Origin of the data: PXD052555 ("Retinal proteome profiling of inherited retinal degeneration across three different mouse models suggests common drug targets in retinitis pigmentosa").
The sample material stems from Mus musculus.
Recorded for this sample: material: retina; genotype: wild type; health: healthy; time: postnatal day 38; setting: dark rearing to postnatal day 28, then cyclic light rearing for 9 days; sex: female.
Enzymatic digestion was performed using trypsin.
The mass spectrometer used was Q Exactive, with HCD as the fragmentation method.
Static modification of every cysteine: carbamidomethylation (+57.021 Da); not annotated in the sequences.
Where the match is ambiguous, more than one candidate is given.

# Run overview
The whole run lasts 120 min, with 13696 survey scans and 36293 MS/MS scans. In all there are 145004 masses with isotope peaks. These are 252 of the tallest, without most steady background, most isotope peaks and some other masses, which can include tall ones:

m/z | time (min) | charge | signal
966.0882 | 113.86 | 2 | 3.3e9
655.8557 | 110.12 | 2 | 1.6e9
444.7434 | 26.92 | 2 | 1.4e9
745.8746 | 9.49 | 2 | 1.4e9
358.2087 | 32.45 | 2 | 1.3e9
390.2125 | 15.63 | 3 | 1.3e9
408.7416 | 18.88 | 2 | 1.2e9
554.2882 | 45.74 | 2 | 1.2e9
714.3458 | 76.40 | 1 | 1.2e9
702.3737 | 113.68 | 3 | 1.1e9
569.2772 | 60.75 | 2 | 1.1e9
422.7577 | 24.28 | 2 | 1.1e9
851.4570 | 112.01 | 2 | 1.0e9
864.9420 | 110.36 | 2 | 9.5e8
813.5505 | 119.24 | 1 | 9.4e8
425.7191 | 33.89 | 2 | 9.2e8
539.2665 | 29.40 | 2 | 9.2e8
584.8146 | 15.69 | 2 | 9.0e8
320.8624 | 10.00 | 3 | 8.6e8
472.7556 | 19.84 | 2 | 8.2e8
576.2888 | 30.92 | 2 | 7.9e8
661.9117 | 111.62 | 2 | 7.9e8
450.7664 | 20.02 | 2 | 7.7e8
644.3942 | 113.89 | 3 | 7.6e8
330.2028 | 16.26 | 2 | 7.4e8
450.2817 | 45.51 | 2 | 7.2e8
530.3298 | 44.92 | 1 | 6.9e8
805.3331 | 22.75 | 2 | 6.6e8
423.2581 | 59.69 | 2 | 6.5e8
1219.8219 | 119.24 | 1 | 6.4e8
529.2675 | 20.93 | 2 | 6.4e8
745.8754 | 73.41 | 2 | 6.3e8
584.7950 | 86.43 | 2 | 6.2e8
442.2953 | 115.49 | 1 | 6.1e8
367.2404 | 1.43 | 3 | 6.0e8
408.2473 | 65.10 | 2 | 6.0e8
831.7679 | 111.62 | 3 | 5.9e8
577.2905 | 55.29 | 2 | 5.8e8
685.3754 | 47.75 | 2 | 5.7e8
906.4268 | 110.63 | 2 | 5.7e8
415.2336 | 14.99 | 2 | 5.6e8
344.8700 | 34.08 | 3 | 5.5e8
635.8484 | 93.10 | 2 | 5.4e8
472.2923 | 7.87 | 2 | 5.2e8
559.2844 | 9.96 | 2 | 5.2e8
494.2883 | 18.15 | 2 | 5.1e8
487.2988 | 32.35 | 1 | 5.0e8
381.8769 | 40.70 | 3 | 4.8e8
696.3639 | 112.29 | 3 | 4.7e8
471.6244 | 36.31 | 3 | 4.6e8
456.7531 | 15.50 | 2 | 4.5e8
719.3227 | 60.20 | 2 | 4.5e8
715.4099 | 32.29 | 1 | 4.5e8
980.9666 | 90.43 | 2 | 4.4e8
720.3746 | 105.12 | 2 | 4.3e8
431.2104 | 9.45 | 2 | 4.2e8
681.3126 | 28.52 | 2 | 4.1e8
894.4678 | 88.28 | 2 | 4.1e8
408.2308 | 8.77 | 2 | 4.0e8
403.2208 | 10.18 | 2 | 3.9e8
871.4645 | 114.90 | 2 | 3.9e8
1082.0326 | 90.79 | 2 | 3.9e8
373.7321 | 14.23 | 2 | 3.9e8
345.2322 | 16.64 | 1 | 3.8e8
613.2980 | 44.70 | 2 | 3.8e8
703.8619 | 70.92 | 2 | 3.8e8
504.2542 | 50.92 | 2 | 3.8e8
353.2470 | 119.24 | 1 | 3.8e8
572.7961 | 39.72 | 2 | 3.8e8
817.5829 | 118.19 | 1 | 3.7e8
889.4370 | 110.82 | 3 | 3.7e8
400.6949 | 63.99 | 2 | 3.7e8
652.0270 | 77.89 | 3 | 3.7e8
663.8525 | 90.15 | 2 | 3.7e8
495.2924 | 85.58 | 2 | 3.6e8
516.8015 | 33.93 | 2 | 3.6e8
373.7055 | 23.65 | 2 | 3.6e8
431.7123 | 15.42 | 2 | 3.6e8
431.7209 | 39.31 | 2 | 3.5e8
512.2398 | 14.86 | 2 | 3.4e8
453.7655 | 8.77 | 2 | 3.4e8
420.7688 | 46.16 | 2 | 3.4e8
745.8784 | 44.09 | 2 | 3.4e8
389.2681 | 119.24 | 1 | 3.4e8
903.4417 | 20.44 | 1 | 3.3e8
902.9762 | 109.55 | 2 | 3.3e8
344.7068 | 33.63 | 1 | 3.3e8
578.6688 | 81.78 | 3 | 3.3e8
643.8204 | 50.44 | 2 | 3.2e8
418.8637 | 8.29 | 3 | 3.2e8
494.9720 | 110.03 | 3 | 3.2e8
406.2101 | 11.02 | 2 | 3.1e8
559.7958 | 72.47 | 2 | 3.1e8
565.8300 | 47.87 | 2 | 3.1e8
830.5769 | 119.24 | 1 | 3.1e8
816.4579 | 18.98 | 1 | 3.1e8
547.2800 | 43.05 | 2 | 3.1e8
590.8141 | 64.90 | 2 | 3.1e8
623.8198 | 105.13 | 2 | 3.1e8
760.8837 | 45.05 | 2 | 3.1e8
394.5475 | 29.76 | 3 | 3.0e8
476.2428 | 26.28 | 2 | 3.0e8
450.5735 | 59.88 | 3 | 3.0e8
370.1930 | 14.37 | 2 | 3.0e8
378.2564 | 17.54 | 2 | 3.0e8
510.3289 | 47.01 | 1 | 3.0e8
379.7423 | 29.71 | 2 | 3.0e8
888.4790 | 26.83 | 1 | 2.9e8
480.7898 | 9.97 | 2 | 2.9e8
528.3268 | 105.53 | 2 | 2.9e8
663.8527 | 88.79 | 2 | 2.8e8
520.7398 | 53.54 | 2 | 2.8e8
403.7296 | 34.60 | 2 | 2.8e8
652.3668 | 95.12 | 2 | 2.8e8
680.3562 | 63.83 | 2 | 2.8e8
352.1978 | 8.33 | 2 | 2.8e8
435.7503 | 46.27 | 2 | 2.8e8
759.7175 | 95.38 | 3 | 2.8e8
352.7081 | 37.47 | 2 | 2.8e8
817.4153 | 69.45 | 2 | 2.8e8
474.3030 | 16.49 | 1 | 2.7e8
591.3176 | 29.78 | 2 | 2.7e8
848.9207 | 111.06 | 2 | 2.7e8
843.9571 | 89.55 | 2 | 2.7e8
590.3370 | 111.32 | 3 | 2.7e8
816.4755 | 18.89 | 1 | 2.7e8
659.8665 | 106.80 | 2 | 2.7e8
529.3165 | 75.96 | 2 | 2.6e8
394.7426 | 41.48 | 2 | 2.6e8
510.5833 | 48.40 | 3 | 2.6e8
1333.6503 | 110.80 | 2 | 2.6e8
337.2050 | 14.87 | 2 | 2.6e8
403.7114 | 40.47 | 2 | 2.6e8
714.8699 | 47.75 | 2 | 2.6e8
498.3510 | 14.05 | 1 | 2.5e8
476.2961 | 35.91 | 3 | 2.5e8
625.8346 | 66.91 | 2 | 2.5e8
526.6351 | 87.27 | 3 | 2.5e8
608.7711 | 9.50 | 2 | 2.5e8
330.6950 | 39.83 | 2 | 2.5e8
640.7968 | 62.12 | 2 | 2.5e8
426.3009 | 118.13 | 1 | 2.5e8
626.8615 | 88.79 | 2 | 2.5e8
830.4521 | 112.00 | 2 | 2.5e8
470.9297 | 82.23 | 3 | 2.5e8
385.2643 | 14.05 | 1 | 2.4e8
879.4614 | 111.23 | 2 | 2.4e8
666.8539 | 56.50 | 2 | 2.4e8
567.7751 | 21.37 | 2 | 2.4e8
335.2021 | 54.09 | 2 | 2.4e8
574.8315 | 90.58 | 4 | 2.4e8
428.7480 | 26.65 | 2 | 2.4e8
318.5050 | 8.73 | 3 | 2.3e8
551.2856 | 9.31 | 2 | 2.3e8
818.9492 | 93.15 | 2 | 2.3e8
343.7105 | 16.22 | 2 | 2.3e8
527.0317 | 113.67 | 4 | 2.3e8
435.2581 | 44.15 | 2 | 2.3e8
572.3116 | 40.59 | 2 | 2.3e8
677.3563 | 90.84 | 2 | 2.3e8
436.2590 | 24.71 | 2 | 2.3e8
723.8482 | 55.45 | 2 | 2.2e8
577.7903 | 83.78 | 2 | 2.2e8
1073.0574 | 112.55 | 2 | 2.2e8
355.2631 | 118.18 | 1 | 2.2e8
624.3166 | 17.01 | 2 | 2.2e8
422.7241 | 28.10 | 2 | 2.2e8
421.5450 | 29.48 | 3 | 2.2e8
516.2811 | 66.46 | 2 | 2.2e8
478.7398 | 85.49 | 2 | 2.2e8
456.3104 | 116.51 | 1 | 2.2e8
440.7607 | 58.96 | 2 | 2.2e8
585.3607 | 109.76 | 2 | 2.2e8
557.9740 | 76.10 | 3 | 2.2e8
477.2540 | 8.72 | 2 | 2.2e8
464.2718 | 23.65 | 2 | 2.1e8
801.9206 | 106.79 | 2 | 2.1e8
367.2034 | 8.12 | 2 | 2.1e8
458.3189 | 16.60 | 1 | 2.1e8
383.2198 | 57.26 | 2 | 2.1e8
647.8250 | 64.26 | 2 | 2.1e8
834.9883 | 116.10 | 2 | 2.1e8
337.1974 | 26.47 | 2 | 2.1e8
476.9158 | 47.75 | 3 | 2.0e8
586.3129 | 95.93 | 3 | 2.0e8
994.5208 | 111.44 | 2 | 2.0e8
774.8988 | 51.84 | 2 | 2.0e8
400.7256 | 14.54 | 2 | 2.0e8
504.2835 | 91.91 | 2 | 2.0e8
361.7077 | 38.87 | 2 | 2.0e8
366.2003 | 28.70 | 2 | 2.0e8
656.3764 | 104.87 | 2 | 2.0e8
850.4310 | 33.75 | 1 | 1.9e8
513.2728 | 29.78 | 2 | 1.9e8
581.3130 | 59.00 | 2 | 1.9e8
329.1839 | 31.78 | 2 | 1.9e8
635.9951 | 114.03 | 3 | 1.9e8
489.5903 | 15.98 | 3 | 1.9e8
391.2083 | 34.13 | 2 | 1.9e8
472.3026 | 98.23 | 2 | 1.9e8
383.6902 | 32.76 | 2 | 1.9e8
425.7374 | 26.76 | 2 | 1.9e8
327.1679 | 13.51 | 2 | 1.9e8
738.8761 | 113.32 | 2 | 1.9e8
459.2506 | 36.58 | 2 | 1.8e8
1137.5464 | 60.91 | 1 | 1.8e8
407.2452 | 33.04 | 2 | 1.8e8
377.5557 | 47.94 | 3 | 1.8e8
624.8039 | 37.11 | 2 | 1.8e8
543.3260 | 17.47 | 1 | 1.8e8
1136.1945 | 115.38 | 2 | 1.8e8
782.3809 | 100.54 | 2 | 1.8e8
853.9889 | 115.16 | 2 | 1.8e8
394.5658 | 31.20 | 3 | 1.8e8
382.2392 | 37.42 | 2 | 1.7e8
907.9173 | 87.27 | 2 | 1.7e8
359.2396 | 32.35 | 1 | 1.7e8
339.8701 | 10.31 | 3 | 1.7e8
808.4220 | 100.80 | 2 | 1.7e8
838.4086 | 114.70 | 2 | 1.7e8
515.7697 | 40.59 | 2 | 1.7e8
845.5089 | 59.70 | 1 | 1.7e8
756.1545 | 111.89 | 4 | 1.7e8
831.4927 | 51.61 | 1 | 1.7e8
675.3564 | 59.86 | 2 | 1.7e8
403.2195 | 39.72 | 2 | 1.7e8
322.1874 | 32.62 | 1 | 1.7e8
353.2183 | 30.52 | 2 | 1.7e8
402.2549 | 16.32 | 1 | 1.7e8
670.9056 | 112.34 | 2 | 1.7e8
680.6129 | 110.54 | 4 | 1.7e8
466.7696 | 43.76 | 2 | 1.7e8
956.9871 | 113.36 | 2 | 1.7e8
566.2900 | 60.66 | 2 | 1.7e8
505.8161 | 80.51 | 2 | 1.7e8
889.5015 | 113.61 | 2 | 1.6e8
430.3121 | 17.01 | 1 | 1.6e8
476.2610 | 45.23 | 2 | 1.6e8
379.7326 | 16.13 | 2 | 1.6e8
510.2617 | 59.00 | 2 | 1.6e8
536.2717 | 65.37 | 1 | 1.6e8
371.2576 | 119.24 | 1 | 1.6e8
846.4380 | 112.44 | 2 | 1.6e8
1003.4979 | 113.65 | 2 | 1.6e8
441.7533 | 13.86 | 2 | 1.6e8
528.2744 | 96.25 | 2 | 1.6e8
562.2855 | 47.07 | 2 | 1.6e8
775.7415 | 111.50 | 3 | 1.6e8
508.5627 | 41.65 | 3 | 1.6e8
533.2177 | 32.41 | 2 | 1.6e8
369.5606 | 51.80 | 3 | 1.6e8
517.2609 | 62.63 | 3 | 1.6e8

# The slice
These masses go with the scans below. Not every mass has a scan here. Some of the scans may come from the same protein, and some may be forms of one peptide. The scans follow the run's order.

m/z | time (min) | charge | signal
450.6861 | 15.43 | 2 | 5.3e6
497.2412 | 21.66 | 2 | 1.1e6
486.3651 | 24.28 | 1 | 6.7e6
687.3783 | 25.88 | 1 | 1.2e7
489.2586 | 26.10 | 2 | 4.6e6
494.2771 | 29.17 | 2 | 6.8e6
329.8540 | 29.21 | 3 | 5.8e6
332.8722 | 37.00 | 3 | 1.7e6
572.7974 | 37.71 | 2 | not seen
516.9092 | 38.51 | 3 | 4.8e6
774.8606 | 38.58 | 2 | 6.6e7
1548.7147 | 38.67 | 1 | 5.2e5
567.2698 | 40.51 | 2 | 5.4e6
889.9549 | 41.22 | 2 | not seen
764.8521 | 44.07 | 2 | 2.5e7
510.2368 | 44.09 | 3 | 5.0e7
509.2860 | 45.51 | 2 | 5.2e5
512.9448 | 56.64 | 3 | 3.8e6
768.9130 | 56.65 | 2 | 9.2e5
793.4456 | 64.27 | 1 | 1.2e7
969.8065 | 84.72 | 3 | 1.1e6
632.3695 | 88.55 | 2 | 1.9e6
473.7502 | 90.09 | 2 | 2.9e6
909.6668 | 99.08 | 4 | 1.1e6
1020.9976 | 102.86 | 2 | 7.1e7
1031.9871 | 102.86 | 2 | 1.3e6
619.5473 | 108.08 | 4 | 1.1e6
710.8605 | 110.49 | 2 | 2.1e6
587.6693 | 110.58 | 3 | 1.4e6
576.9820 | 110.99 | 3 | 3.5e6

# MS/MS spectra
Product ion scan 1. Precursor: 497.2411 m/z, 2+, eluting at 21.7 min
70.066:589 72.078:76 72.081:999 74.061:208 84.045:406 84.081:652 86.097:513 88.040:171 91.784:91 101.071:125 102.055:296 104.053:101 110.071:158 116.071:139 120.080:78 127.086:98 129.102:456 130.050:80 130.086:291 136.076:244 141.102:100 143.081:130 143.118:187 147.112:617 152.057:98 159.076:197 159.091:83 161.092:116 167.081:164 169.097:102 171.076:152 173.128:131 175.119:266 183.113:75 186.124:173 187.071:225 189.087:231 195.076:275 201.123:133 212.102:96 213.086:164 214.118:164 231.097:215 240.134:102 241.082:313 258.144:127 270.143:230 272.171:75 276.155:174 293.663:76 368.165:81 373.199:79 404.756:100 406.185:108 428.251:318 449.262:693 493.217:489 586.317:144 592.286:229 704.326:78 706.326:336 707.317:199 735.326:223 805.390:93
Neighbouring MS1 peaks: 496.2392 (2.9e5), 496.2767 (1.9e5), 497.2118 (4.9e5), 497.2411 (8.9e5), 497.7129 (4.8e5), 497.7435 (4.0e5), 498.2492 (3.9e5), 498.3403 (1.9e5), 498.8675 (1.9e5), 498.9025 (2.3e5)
Annotation: 175.12 -> y1 | 406.19 -> y3 | 493.22 -> y4 | 592.29 -> y5 | 706.33 -> y6 | 805.39 -> y7 | 189.09 -> b2 | 171.08 -> b2-H2O | 270.14 -> b3-H2O | 161.09 -> a2 | 240.13 -> int VSA-H2O | 258.14 -> int VSA | 72.08 -> immonium V | 74.06 -> immonium T
Peptide candidates: {"STVNVSACR": 0.99}
Protein: High mobility group nucleosome-binding domain-containing protein 3 (Hmgn3, A0A087WSB8)

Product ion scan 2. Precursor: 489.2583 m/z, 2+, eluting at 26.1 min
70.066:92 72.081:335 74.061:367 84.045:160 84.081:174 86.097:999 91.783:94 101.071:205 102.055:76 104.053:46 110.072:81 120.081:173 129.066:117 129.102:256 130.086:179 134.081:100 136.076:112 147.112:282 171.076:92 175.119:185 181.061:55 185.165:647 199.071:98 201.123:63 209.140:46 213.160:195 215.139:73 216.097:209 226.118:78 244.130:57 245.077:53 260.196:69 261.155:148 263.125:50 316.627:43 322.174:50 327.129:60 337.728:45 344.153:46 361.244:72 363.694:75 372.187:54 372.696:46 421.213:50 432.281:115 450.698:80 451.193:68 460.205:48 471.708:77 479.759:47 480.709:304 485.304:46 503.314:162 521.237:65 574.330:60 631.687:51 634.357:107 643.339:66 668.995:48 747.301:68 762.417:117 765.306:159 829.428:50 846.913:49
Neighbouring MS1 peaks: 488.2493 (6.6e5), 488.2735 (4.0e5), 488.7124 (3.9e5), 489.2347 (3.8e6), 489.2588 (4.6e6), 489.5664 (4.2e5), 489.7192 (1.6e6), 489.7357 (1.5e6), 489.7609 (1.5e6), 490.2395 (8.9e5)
Annotation: 147.11 -> y1 | 260.20 -> y2 | 361.24 -> y3 | 432.28 -> y4 | 503.31 -> y5 | 634.36 -> y6 | 762.42 -> y7 | 216.10 -> b2 | 344.15 -> b3 | 129.10 -> y1-H2O | 130.09 -> y1-NH3 | 485.30 -> y5-H2O | 199.07 -> b2-NH3 | 327.13 -> b3-NH3 | 74.06 -> a1 | 226.12 -> int AAT-H2O | 244.13 -> int AAT | 84.05 -> immonium Q-NH3 | 84.08 -> immonium K-NH3 | 86.10 -> immonium L/I | 101.07 -> immonium Q | 104.05 -> immonium M
Peptide candidates: {"TNQMAATIK": 0.99}
Protein: Protein RUFY3 (Rufy3, Q9D394)

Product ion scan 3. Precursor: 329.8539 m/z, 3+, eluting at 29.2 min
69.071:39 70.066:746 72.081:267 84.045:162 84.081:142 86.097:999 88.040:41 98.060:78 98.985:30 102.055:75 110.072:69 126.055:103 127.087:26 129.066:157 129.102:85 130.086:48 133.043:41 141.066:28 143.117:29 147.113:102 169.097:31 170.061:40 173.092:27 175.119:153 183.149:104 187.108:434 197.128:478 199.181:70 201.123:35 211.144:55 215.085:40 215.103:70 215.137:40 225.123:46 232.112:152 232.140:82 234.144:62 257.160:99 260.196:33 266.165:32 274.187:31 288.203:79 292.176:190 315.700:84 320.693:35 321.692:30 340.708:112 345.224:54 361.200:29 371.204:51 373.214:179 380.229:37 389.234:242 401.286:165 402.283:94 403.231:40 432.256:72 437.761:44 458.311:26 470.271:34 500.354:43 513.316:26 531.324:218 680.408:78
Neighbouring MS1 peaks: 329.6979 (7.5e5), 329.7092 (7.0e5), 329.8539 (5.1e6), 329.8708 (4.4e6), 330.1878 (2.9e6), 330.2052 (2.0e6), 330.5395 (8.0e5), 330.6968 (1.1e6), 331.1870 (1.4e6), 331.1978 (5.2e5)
Annotation: 147.11 -> y1 | 402.28 -> y3 | 531.32 -> y4 | 266.17 -> y4++ | 315.70 -> y5++ | 373.21 -> y6++ | 129.10 -> y1-H2O | 130.09 -> y1-NH3 | 513.32 -> y4-H2O | 257.16 -> y4-H2O++ | 225.12 -> b2-H2O | 102.06 -> a1 | 215.14 -> a2 | 72.08 -> immonium V | 84.05 -> immonium E-H2O | 84.08 -> immonium K-NH3 | 86.10 -> immonium L/I | 88.04 -> immonium D
Peptide candidates: {"EIDVEVRK": 0.99}
Protein: Pyruvate dehydrogenase E1 component subunit alpha, somatic form, mitochondrial (Pdha1, P35486)

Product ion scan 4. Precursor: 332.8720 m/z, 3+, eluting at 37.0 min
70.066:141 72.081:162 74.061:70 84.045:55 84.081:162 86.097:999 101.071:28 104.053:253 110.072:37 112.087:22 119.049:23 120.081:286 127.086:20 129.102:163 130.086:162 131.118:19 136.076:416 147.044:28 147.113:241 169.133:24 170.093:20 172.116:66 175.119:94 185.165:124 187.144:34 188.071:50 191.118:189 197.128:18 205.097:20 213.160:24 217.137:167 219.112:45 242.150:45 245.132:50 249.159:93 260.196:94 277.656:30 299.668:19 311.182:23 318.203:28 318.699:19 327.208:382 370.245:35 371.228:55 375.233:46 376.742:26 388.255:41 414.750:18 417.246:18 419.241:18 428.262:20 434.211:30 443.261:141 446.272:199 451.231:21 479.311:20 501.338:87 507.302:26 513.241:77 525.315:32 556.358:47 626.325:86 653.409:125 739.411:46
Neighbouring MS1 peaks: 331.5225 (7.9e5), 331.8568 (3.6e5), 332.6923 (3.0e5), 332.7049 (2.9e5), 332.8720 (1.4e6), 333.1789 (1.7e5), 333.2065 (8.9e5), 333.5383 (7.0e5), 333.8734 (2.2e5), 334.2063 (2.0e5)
Annotation: 147.11 -> y1 | 74.06 -> y1++ | 556.36 -> y5 | 653.41 -> y6 | 327.21 -> y6++ | 376.74 -> y7++ | 245.13 -> b2 | 129.10 -> y1-H2O | 130.09 -> y1-NH3 | 318.70 -> y6-NH3++ | 217.14 -> a2 | 169.13 -> int VP-CO | 185.17 -> int LV-CO | 197.13 -> int VP | 213.16 -> int LV | 311.18 -> int PGR | 507.30 -> int PGRPV | 70.07 -> immonium P | 72.08 -> immonium V | 84.08 -> immonium K-NH3 | 86.10 -> immonium L/I | 104.05 -> immonium M | 112.09 -> immonium R-NH3
Peptide candidates: {"MLVPGRPVK": 0.98}
Protein: DmX-like protein 2 (Dmxl2, Q8BPN8)

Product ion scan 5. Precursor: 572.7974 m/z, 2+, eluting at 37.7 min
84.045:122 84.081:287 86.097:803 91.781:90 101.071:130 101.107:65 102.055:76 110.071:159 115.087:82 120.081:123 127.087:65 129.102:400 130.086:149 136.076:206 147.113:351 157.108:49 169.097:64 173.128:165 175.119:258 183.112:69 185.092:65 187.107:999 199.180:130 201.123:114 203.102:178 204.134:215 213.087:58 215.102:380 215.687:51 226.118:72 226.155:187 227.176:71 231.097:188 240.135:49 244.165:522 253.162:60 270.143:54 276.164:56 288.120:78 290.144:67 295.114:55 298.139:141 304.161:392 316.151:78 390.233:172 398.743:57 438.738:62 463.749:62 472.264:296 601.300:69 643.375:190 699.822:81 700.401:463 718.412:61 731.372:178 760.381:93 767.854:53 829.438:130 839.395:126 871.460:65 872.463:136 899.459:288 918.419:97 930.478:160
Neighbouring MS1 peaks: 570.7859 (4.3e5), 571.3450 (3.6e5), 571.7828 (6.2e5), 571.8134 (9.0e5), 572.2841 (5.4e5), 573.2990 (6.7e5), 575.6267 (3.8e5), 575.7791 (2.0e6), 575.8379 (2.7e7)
Annotation: 147.11 -> y1 | 204.13 -> y2 | 390.23 -> y4 | 643.38 -> y7 | 700.40 -> y8 | 829.44 -> y9 | 930.48 -> y10 | 215.10 -> b2 | 316.15 -> b3 | 129.10 -> y1-H2O | 130.09 -> y1-NH3 | 298.14 -> b3-H2O | 187.11 -> a2 | 288.12 -> int TEG | 84.05 -> immonium E-H2O | 84.08 -> immonium K-NH3 | 101.11 -> immonium K | 102.06 -> immonium E
Peptide candidates: {"DVTEGPGVSVGK": 0.99}
Protein: Zinc finger protein 444 (Zfp444, Q3TDV8)

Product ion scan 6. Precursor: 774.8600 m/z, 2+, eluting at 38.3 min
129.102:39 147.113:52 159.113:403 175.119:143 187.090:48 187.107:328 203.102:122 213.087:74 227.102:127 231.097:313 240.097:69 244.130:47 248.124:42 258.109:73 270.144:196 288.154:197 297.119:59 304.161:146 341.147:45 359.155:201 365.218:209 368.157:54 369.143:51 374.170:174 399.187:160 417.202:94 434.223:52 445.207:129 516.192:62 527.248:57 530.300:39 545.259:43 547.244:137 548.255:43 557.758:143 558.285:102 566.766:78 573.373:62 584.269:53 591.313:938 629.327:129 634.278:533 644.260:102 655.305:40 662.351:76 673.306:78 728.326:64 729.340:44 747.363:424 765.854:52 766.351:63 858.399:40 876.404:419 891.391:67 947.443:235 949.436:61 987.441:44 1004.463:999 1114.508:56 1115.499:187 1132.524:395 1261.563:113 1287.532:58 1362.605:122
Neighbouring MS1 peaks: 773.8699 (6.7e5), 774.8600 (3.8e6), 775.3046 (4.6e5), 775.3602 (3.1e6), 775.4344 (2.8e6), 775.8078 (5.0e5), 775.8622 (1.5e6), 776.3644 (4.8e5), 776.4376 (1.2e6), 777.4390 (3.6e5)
Annotation: 175.12 -> y1 | 304.16 -> y2 | 547.24 -> y4 | 634.28 -> y5 | 747.36 -> y6 | 876.40 -> y7 | 947.44 -> y8 | 1004.46 -> y9 | 1132.52 -> y10 | 566.77 -> y10++ | 1261.56 -> y11 | 1362.61 -> y12 | 187.11 -> b2 | 288.15 -> b3 | 417.20 -> b4 | 545.26 -> b5 | 858.40 -> y7-H2O | 987.44 -> y9-NH3 | 1114.51 -> y10-H2O | 1115.50 -> y10-NH3 | 557.76 -> y10-H2O++ | 270.14 -> b3-H2O | 399.19 -> b4-H2O | 527.25 -> b5-H2O | 584.27 -> b6-H2O | 655.31 -> b7-H2O | 159.11 -> a2 | 765.85 -> p-H2O++ | 766.35 -> p-NH3++ | 203.10 -> int TE-CO | 213.09 -> int TE-H2O | 231.10 -> int TE | 240.10 -> int EQ-H2O | 258.11 -> int EQ | 341.15 -> int TEQ-H2O | 359.16 -> int TEQ
Peptide candidates: {"SVTEQGAELSNEER": 0.99}
Protein: 14-3-3 protein zeta/delta (Ywhaz, P63101)

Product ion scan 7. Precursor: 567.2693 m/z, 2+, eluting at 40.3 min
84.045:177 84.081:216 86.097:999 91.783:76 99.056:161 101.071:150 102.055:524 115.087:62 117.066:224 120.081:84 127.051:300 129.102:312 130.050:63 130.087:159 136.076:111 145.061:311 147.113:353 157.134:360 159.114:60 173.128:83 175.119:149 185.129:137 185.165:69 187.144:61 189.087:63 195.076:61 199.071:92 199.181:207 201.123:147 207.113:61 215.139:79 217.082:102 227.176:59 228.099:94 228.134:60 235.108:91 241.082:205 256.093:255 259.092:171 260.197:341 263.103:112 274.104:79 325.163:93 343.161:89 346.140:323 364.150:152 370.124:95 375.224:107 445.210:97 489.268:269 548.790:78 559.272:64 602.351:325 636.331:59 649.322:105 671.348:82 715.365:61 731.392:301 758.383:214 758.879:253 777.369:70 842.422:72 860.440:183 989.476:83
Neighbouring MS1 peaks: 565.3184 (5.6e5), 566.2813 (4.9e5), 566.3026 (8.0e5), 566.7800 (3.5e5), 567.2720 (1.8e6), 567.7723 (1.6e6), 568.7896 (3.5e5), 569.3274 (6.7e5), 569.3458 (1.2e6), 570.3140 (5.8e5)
Annotation: 147.11 -> y1 | 260.20 -> y2 | 375.22 -> y3 | 489.27 -> y4 | 602.35 -> y5 | 731.39 -> y6 | 860.44 -> y7 | 989.48 -> y8 | 145.06 -> b2 | 274.10 -> b3 | 129.10 -> y1-H2O | 130.09 -> y1-NH3 | 842.42 -> y7-H2O | 127.05 -> b2-H2O | 256.09 -> b3-H2O | 117.07 -> a2 | 189.09 -> int SE-CO | 199.07 -> int SE-H2O | 217.08 -> int SE | 228.13 -> int LN | 241.08 -> int EE-H2O | 259.09 -> int EE | 343.16 -> int LND | 84.05 -> immonium E-H2O | 84.08 -> immonium K-NH3 | 86.10 -> immonium L/I | 102.06 -> immonium E
Peptide candidates: {"GSEEELNDIK": 0.99}
Protein: DnaJ homolog subfamily C member 9 (Dnajc9, Q91WN1)

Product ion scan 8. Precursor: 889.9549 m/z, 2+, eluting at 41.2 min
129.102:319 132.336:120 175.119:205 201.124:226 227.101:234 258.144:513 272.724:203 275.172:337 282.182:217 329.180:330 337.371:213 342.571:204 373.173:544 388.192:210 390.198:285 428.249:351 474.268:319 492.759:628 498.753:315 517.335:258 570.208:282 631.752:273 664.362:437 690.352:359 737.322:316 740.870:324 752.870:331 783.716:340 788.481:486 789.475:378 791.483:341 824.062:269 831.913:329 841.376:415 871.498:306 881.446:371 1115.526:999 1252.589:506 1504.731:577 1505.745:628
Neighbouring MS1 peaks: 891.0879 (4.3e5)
Annotation: 275.17 -> y2 | 390.20 -> y3 | 1115.53 -> y9 | 1252.59 -> y10 | 428.25 -> b4 | 1504.73 -> b13 | 752.87 -> b13++ | 129.10 -> y1-H2O | 258.14 -> y2-NH3 | 373.17 -> y3-NH3 | 831.91 -> y14-NH3++ | 282.18 -> b3-H2O | 881.45 -> p-NH3++ | 329.18 -> int SLQ | 1505.75 -> b13 isotope
Peptide candidates: {"VSLQVHPDRVEEDQK": 0.90}
Protein: DnaJ homolog subfamily C member 9 (Dnajc9, Q91WN1)

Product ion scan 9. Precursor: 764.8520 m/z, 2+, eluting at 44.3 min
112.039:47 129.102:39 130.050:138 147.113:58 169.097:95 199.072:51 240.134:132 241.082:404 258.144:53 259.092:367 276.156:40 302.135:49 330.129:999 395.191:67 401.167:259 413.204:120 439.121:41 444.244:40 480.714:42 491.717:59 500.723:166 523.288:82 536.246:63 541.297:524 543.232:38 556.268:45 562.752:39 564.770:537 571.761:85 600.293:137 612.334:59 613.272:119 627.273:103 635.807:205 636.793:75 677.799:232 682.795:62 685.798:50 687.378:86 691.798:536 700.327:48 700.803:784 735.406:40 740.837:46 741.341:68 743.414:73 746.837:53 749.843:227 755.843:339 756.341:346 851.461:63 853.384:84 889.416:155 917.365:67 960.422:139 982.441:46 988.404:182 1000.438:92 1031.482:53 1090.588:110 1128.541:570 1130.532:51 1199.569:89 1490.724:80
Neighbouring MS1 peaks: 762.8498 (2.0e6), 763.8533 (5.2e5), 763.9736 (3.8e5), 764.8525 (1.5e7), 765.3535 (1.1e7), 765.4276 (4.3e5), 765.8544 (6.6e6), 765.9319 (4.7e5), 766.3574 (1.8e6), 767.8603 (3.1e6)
Annotation: 147.11 -> y1 | 276.16 -> y2 | 444.24 -> y4 | 541.30 -> y5 | 612.33 -> y6 | 851.46 -> y9 | 1090.59 -> y12 | 439.12 -> b4 | 988.40 -> b11 | 129.10 -> y1-H2O | 258.14 -> y2-H2O | 523.29 -> y5-H2O | 199.07 -> b2-H3PO4 | 960.42 -> a11 | 755.84 -> p-H2O++ | 756.34 -> p-NH3++ | 240.13 -> int AAP | 395.19 -> int PPAE
Peptide candidates: {"S(ph)EAAPAAPAAAPPAEK": 0.85}
Protein: Histone H1.2 (H1-2, P15864)

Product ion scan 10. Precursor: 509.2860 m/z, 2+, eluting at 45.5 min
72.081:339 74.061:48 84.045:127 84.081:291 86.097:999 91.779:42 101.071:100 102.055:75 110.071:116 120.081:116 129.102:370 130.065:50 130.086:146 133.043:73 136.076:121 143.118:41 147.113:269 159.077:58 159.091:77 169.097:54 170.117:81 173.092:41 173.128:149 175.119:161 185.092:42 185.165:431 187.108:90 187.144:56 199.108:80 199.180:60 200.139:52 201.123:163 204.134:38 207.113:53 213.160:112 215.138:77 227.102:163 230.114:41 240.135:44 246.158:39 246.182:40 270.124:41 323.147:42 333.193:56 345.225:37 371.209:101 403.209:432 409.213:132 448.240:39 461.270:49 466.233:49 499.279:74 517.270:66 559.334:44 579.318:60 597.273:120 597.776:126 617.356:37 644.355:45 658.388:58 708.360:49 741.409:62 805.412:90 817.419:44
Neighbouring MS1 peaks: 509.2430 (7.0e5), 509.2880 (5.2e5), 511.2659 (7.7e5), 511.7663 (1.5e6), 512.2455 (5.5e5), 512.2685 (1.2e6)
Annotation: 147.11 -> y1 | 466.23 -> y4 | 579.32 -> y5 | 708.36 -> y6 | 805.41 -> y7 | 403.21 -> y7++ | 213.16 -> b2 | 129.10 -> y1-H2O | 130.09 -> y1-NH3 | 741.41 -> y7-CH4SO | 371.21 -> y7-CH4SO++ | 185.17 -> a2 | 173.09 -> int TA | 187.14 -> int IT-CO | 199.11 -> int PE-CO | 215.14 -> int IT | 227.10 -> int PE | 72.08 -> immonium V | 74.06 -> immonium T | 84.05 -> immonium E-H2O | 84.08 -> immonium K-NH3 | 86.10 -> immonium L/I | 102.06 -> immonium E
Peptide candidates: {"IVPEITAM(ox)K": 0.99}
Protein: DNA topoisomerase 2-beta (Top2b, Q64511)

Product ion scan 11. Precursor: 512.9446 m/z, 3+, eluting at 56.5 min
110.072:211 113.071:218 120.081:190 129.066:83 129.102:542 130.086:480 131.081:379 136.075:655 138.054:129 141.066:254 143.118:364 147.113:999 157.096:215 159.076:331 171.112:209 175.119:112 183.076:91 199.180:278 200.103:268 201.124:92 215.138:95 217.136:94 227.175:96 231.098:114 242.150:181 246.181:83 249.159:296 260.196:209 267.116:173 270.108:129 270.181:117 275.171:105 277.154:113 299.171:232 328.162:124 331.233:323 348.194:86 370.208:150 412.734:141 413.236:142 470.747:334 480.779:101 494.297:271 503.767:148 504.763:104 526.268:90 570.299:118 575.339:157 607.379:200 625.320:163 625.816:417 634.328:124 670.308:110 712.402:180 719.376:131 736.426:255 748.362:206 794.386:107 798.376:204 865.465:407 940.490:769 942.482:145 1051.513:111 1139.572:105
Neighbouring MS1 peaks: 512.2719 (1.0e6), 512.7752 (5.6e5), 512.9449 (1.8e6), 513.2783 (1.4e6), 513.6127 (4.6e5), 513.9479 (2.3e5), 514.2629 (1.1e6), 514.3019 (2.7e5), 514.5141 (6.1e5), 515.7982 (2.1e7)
Annotation: 147.11 -> y1 | 246.18 -> y2 | 575.34 -> y5 | 712.40 -> y6 | 940.49 -> y8 | 470.75 -> y8++ | 1139.57 -> y10 | 570.30 -> y10++ | 634.33 -> y11++ | 719.38 -> y13++ | 157.10 -> b2 | 270.18 -> b3 | 130.09 -> y1-NH3 | 348.19 -> y6-NH3++ | 1051.51 -> y9-NH3 | 526.27 -> y9-NH3++ | 625.32 -> y11-H2O++ | 625.82 -> y11-NH3++ | 129.10 -> a2 | 299.17 -> int GLQ | 328.16 -> int QAQ | 370.21 -> int GLQA | 110.07 -> immonium H
Peptide candidates: {"VGLQAQPMHSELVK": 0.99}
Protein: Ankyrin-2 (Ank2, Q8C8R3)

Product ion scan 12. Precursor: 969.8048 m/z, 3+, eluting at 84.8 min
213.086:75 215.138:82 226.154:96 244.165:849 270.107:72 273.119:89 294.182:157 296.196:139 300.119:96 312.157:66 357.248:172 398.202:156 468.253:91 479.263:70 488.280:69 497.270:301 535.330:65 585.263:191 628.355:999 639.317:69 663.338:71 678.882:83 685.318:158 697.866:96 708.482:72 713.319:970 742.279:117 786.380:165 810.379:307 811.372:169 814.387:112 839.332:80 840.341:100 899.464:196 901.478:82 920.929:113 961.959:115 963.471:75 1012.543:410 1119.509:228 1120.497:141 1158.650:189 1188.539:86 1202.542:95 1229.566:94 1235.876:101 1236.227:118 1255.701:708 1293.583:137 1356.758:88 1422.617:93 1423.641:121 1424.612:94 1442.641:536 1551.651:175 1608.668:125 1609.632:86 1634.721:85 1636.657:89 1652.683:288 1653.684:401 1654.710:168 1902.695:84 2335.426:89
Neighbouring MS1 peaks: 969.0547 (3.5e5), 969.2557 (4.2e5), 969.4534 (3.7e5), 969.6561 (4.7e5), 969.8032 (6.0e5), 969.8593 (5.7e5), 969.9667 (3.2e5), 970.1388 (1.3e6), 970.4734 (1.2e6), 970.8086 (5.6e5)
Annotation: 244.17 -> y2 | 357.25 -> y3 | 1158.65 -> y10 | 1255.70 -> y11 | 628.36 -> y11++ | 1356.76 -> y12 | 678.88 -> y12++ | 300.12 -> b3 | 585.26 -> b5 | 713.32 -> b6 | 810.38 -> b7 | 1119.51 -> b10 | 1293.58 -> b12 | 1422.62 -> b13 | 1551.65 -> b14 | 1652.68 -> b15 | 226.15 -> y2-H2O | 1188.54 -> b11-H2O | 213.09 -> int PD | 1653.68 -> b15 isotope
Peptide candidates: {"(ac)-AEGERQPPPDSSEETPPTTQNFIIPK": 0.90}
Protein: Serine/threonine-protein phosphatase 2A activator (Ptpa, P58389)

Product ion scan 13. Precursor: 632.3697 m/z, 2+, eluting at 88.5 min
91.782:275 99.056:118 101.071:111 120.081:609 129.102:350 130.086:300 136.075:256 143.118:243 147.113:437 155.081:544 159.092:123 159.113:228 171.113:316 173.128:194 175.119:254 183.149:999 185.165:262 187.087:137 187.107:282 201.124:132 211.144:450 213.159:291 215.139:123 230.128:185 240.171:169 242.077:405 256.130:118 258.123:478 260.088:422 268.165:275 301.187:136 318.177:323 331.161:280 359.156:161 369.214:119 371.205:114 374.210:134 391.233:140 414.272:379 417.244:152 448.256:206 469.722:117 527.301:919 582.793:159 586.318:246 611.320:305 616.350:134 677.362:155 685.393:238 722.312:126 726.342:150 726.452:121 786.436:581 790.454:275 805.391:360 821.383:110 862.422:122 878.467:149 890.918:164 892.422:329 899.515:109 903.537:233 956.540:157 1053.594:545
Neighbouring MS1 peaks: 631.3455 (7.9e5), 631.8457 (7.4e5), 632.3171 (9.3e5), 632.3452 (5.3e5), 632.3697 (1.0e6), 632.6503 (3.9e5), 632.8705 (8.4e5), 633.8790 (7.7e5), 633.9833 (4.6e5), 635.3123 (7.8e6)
Annotation: 147.11 -> y1 | 301.19 -> y3 | 414.27 -> y4 | 586.32 -> y6 | 685.39 -> y7 | 786.44 -> y8 | 899.52 -> y9 | 956.54 -> y10 | 1053.59 -> y11 | 527.30 -> y11++ | 211.14 -> b2 | 129.10 -> y1-H2O | 130.09 -> y1-NH3 | 183.15 -> a2 | 268.17 -> int LPG | 369.21 -> int PGIT
Peptide candidates: {"PLPGITVGDIGPK": 0.99}
Protein: Peroxisomal acyl-coenzyme A oxidase 1 (Acox1, Q9R0H0) (or a close relative)

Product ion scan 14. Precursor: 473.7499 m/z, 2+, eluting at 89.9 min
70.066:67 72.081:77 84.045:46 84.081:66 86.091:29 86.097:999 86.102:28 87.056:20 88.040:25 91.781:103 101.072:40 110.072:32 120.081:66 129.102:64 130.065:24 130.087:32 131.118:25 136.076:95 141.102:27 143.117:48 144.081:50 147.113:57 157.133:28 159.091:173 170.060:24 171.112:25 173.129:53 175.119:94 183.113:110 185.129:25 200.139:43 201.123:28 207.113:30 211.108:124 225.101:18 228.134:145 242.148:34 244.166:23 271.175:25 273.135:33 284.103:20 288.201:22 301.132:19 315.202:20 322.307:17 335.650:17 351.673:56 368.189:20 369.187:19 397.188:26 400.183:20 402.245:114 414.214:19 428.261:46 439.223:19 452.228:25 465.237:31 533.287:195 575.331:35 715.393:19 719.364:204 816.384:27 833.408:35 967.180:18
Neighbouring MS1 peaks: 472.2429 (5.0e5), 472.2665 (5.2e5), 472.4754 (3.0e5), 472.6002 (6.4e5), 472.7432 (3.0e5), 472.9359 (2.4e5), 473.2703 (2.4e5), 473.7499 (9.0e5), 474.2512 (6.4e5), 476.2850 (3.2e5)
Annotation: 175.12 -> y1 | 288.20 -> y2 | 402.25 -> y3 | 533.29 -> y4 | 719.36 -> y5 | 833.41 -> y6 | 228.13 -> b2 | 414.21 -> b3 | 271.18 -> y2-NH3 | 351.67 -> y5-NH3++ | 816.38 -> y6-NH3 | 211.11 -> b2-NH3 | 397.19 -> b3-NH3 | 200.14 -> a2 | 465.24 -> p-NH3++ | 273.14 -> int NW-CO | 301.13 -> int NW | 86.10 -> immonium L/I | 87.06 -> immonium N | 159.09 -> immonium W
Peptide candidates: {"LNWMNLR": 0.99}
Protein: Retinal rod rhodopsin-sensitive cGMP 3',5'-cyclic phosphodiesterase subunit delta (Pde6d, O55057)

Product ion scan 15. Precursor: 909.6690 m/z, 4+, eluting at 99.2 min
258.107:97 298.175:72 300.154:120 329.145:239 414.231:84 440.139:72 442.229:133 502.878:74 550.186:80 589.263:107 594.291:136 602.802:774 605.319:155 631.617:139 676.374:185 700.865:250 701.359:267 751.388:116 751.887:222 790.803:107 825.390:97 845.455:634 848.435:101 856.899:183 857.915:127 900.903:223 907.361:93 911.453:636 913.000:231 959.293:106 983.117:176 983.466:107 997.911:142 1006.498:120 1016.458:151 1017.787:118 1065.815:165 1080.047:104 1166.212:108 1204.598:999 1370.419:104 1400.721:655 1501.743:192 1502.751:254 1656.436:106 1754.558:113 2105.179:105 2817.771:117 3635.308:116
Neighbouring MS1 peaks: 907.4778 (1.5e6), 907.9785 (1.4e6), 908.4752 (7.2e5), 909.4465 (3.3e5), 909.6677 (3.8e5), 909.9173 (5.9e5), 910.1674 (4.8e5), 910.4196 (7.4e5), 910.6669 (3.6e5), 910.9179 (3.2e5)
Annotation: 676.37 -> y5 | 1006.50 -> y8 | 1204.60 -> y10 | 602.80 -> y10++ | 1400.72 -> y12 | 700.87 -> y12++ | 1501.74 -> y13 | 751.39 -> y13++ | 913.00 -> y16++ | 1016.46 -> y26+++ | 329.15 -> b4 | 442.23 -> b5 | 589.26 -> b6 | 594.29 -> y10-NH3++ | 258.11 -> int AAD | 298.18 -> int TPV | 300.15 -> int ADL | 1502.75 -> y13 isotope
Peptide candidates: {"AAADLM(ox)TYCDAHACEDPLITPVPTSENPFREK": 0.90}
Protein: Guanine nucleotide-binding protein G(I)/G(S)/G(O) subunit gamma-3 (Gng3, P63216)

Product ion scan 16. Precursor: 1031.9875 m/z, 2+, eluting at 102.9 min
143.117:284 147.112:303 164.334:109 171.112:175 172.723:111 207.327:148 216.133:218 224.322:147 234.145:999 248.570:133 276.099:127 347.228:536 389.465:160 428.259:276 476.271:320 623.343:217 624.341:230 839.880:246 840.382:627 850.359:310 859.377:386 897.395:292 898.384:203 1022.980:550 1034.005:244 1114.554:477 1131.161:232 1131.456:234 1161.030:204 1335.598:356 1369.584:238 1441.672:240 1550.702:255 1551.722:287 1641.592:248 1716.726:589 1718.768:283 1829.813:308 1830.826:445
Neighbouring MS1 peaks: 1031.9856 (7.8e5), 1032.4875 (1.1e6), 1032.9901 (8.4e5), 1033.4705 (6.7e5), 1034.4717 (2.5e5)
Annotation: none made
Peptide candidates: not identified

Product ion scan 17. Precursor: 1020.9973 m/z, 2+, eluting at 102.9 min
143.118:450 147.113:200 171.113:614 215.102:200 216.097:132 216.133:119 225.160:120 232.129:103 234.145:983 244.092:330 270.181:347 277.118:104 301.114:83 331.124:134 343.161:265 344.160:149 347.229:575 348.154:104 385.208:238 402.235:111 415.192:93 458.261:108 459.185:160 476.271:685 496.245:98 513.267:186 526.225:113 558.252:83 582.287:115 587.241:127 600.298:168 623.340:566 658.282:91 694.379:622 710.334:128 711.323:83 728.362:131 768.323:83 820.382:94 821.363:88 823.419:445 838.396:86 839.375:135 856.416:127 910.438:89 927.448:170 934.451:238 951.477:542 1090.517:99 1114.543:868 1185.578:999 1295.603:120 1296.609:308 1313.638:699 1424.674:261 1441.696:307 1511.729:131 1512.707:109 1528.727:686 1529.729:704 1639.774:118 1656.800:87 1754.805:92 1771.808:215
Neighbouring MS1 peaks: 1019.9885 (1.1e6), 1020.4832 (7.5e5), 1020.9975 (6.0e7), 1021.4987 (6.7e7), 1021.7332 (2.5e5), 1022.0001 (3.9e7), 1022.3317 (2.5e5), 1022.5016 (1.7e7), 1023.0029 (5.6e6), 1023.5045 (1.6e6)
Annotation: 147.11 -> y1 | 234.15 -> y2 | 347.23 -> y3 | 476.27 -> y4 | 623.34 -> y5 | 694.38 -> y6 | 823.42 -> y7 | 951.48 -> y8 | 1114.54 -> y9 | 1185.58 -> y10 | 1313.64 -> y11 | 1441.70 -> y12 | 1528.73 -> y13 | 1656.80 -> y14 | 1771.81 -> y15 | 171.11 -> b2 | 270.18 -> b3 | 385.21 -> b4 | 513.27 -> b5 | 600.30 -> b6 | 728.36 -> b7 | 856.42 -> b8 | 927.45 -> b9 | 1090.52 -> b10 | 216.13 -> y2-H2O | 458.26 -> y4-H2O | 934.45 -> y8-NH3 | 1296.61 -> y11-NH3 | 1424.67 -> y12-NH3 | 820.38 -> y14-NH3++ | 496.25 -> b5-NH3 | 582.29 -> b6-H2O | 711.32 -> b7-NH3 | 143.12 -> a2 | 215.10 -> int VD | 216.10 -> int QS | 244.09 -> int DQ | 277.12 -> int FE | 331.12 -> int DQS | 343.16 -> int VDQ | 348.15 -> int EAF | 415.19 -> int SQQA | 459.19 -> int DQSQ | 1529.73 -> y13 isotope
Peptide candidates: {"GIVDQSQQAYQEAFEISK": 0.99}
Protein: 14-3-3 protein zeta/delta (Ywhaz, P63101)

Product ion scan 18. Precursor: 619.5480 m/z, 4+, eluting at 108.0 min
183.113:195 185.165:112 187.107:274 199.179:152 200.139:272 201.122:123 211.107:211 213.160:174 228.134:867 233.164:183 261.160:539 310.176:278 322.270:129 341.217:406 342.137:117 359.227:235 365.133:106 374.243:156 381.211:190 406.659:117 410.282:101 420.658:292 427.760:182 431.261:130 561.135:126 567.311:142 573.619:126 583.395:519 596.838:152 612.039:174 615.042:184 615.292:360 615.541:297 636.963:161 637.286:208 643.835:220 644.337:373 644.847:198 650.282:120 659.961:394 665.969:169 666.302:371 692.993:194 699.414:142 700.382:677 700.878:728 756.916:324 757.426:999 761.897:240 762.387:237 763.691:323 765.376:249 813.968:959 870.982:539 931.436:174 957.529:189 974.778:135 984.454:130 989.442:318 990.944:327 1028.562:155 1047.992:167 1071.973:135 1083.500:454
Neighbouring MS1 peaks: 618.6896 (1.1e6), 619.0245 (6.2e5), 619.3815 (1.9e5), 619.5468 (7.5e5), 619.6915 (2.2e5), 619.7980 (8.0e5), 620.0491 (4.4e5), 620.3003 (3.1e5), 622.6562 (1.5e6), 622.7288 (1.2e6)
Annotation: 310.18 -> y2 | 381.21 -> y3 | 567.31 -> y5 | 596.84 -> y10++ | 761.90 -> y13++ | 763.69 -> y20+++ | 187.11 -> b2 | 1047.99 -> b19++ | 1083.50 -> b20++ | 989.44 -> b18-H2O++ | 615.04 -> p-H2O++++ | 615.29 -> p-NH3++++ | 615.54 -> p-NH3++++ isotope
Peptide candidates: {"SVTEQGAELSNEERNLLSVAYK, carrying a calcium ion in place of two protons (+37.947 Da) at an undetermined site": 0.40}
Protein: 14-3-3 protein zeta/delta (Ywhaz, P63101), if the peptide is right

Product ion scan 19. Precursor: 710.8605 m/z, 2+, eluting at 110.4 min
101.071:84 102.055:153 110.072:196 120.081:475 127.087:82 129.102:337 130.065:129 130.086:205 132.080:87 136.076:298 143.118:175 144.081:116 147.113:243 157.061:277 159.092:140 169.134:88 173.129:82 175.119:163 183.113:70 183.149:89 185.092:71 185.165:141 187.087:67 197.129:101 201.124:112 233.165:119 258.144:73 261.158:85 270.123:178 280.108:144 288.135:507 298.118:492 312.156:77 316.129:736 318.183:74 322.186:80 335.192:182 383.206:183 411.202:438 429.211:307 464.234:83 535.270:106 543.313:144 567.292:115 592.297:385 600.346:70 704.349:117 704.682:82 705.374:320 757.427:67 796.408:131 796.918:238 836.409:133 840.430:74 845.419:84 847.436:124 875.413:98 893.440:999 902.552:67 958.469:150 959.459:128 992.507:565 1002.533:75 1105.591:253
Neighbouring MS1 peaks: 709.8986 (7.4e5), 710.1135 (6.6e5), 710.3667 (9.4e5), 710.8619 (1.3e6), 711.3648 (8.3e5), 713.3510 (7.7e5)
Annotation: 147.11 -> y1 | 335.19 -> y3 | 464.23 -> y4 | 535.27 -> y5 | 592.30 -> y6 | 705.37 -> y7 | 836.41 -> y8 | 893.44 -> y9 | 992.51 -> y10 | 1105.59 -> y11 | 316.13 -> b2 | 429.21 -> b3 | 129.10 -> y1-H2O | 130.09 -> y1-NH3 | 298.12 -> b2-H2O | 411.20 -> b3-H2O | 567.29 -> b5-H2O | 102.06 -> a1 | 288.14 -> a2 | 159.09 -> immonium W
Peptide candidates: {"EWLVGMLGAESTK": 0.99}
Protein: DNA topoisomerase 2-beta (Top2b, Q64511)

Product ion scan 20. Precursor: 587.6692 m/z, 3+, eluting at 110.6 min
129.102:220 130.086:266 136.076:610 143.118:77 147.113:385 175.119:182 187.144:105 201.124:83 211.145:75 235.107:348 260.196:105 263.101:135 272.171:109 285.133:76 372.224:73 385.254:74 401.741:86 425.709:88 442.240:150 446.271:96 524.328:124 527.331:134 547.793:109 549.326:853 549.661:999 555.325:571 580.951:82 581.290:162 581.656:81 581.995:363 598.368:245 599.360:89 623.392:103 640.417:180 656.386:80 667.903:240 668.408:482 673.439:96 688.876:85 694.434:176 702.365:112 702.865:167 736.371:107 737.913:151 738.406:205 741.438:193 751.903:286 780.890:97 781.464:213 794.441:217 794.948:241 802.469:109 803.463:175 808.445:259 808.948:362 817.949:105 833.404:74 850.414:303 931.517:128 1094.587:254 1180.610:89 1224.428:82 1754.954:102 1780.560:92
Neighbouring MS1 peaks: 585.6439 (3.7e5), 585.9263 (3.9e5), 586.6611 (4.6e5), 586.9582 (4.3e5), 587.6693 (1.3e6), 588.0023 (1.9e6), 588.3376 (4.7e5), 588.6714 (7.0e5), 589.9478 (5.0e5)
Annotation: 175.12 -> y1 | 272.17 -> y2 | 385.25 -> y3 | 640.42 -> y5 | 598.37 -> y11++ | 549.33 -> y14+++ | 263.10 -> b2 | 736.37 -> b6 | 850.41 -> b7 | 425.71 -> b7++ | 688.88 -> b12++ | 524.33 -> y4-NH3 | 623.39 -> y5-NH3 | 694.43 -> y6-NH3 | 781.46 -> y7-NH3 | 667.90 -> y12-NH3++ | 741.44 -> y13-NH3++ | 833.40 -> b7-NH3 | 235.11 -> a2 | 581.66 -> p-H2O+++ | 582.00 -> p-NH3+++ | 549.66 -> y14+++ isotope
Peptide candidates: {"DFFRGLNISAVRLPR": 0.99}
Protein: Eukaryotic translation initiation factor 4B (Eif4b, Q8BGD9)

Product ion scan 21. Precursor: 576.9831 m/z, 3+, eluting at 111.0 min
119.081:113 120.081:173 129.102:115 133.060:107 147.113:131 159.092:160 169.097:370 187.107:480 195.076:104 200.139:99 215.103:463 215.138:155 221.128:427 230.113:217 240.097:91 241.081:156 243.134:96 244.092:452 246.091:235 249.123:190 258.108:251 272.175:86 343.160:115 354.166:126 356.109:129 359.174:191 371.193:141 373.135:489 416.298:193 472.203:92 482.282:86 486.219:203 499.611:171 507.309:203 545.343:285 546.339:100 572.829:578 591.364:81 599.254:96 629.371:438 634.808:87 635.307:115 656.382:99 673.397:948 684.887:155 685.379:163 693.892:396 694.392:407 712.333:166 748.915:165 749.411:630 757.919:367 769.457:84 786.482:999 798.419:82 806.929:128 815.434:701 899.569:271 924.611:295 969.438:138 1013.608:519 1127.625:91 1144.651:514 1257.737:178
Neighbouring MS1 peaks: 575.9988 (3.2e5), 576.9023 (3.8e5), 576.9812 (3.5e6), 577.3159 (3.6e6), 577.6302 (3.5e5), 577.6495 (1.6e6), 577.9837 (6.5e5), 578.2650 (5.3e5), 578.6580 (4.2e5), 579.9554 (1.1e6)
Annotation: 147.11 -> y1 | 416.30 -> y3 | 545.34 -> y4 | 673.40 -> y5 | 786.48 -> y6 | 899.57 -> y7 | 1013.61 -> y8 | 507.31 -> y8++ | 1144.65 -> y9 | 572.83 -> y9++ | 1257.74 -> y10 | 629.37 -> y10++ | 693.89 -> y11++ | 757.92 -> y12++ | 815.43 -> y13++ | 215.10 -> b2 | 343.16 -> b3 | 472.20 -> b4 | 129.10 -> y1-H2O | 200.14 -> y3-NH3++ | 769.46 -> y6-NH3 | 1127.63 -> y9-NH3 | 684.89 -> y11-H2O++ | 685.38 -> y11-NH3++ | 748.92 -> y12-H2O++ | 749.41 -> y12-NH3++ | 806.93 -> y13-NH3++ | 187.11 -> a2 | 215.14 -> int EI-CO | 230.11 -> int QE-CO | 240.10 -> int QE-H2O | 243.13 -> int EI | 244.09 -> int DQ | 246.09 -> int MN | 258.11 -> int QE | 359.17 -> int IMN | 371.19 -> int QEI | 373.14 -> int DQE | 486.22 -> int DQEI | 694.39 -> y11++ isotope
Peptide candidates: {"VDQEIMNIIQERLK": 0.99}
Protein: NADH dehydrogenase [ubiquinone] 1 beta subcomplex subunit 10 (Ndufb10, Q9DCS9)

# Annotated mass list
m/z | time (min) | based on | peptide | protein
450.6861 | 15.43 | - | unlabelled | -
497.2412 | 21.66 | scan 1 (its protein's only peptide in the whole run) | STVNVSACR | Hmgn3 (rests on one peptide)
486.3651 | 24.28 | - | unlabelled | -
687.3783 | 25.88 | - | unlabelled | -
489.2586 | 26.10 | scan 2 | TNQMAATIK | Rufy3
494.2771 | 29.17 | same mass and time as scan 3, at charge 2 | EIDVEVRK | Pdha1
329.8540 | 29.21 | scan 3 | EIDVEVRK | Pdha1
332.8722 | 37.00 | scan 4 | MLVPGRPVK | Dmxl2
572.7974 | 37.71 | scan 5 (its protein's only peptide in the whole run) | DVTEGPGVSVGK | Zfp444 (rests on one peptide)
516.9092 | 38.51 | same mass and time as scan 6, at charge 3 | SVTEQGAELSNEER | Ywhaz
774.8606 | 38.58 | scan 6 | SVTEQGAELSNEER | Ywhaz
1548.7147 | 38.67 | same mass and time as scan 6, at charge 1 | SVTEQGAELSNEER | Ywhaz
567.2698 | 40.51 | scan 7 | GSEEELNDIK | Dnajc9
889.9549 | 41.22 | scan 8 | VSLQVHPDRVEEDQK | Dnajc9
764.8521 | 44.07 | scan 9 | S(ph)EAAPAAPAAAPPAEK | H1-2
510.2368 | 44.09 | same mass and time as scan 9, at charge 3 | S(ph)EAAPAAPAAAPPAEK | H1-2
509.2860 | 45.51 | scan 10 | IVPEITAM(ox)K | Top2b
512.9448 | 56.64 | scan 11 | VGLQAQPMHSELVK | Ank2
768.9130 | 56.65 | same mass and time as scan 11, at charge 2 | VGLQAQPMHSELVK | Ank2
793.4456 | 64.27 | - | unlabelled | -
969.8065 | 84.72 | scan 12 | (ac)-AEGERQPPPDSSEETPPTTQNFIIPK | Ptpa
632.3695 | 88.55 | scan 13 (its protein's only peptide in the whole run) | PLPGITVGDIGPK | Acox1 (or a close relative) (rests on one peptide)
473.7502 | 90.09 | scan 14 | LNWMNLR | Pde6d
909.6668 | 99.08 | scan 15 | AAADLM(ox)TYCDAHACEDPLITPVPTSENPFREK | Gng3
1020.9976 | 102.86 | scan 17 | GIVDQSQQAYQEAFEISK | Ywhaz
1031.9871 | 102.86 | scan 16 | unlabelled | -
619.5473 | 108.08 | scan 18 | SVTEQGAELSNEERNLLSVAYK and a calcium ion in place of two protons (+37.947 Da), position not fixed by the fragments (only a guess) | Ywhaz, if the peptide is right
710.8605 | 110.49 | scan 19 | EWLVGMLGAESTK | Top2b
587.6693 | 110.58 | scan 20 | DFFRGLNISAVRLPR | Eif4b
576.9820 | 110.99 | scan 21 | VDQEIMNIIQERLK | Ndufb10

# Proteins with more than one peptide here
- Scans 6 and 17: 2 peptides of 14-3-3 protein zeta/delta (Ywhaz, P63101). These scans cover residues 28-41 and 140-157 of its 245 residues. Scan 18 may belong here too.
- Scans 7 and 8: 2 peptides of DnaJ homolog subfamily C member 9 (Dnajc9, Q91WN1). These scans cover residues 38-52 and 122-131 of its 259 residues.
- Scans 10 and 19: 2 peptides of DNA topoisomerase 2-beta (Top2b, Q64511). These scans cover residues 1044-1056 and 1230-1238 of its 1612 residues.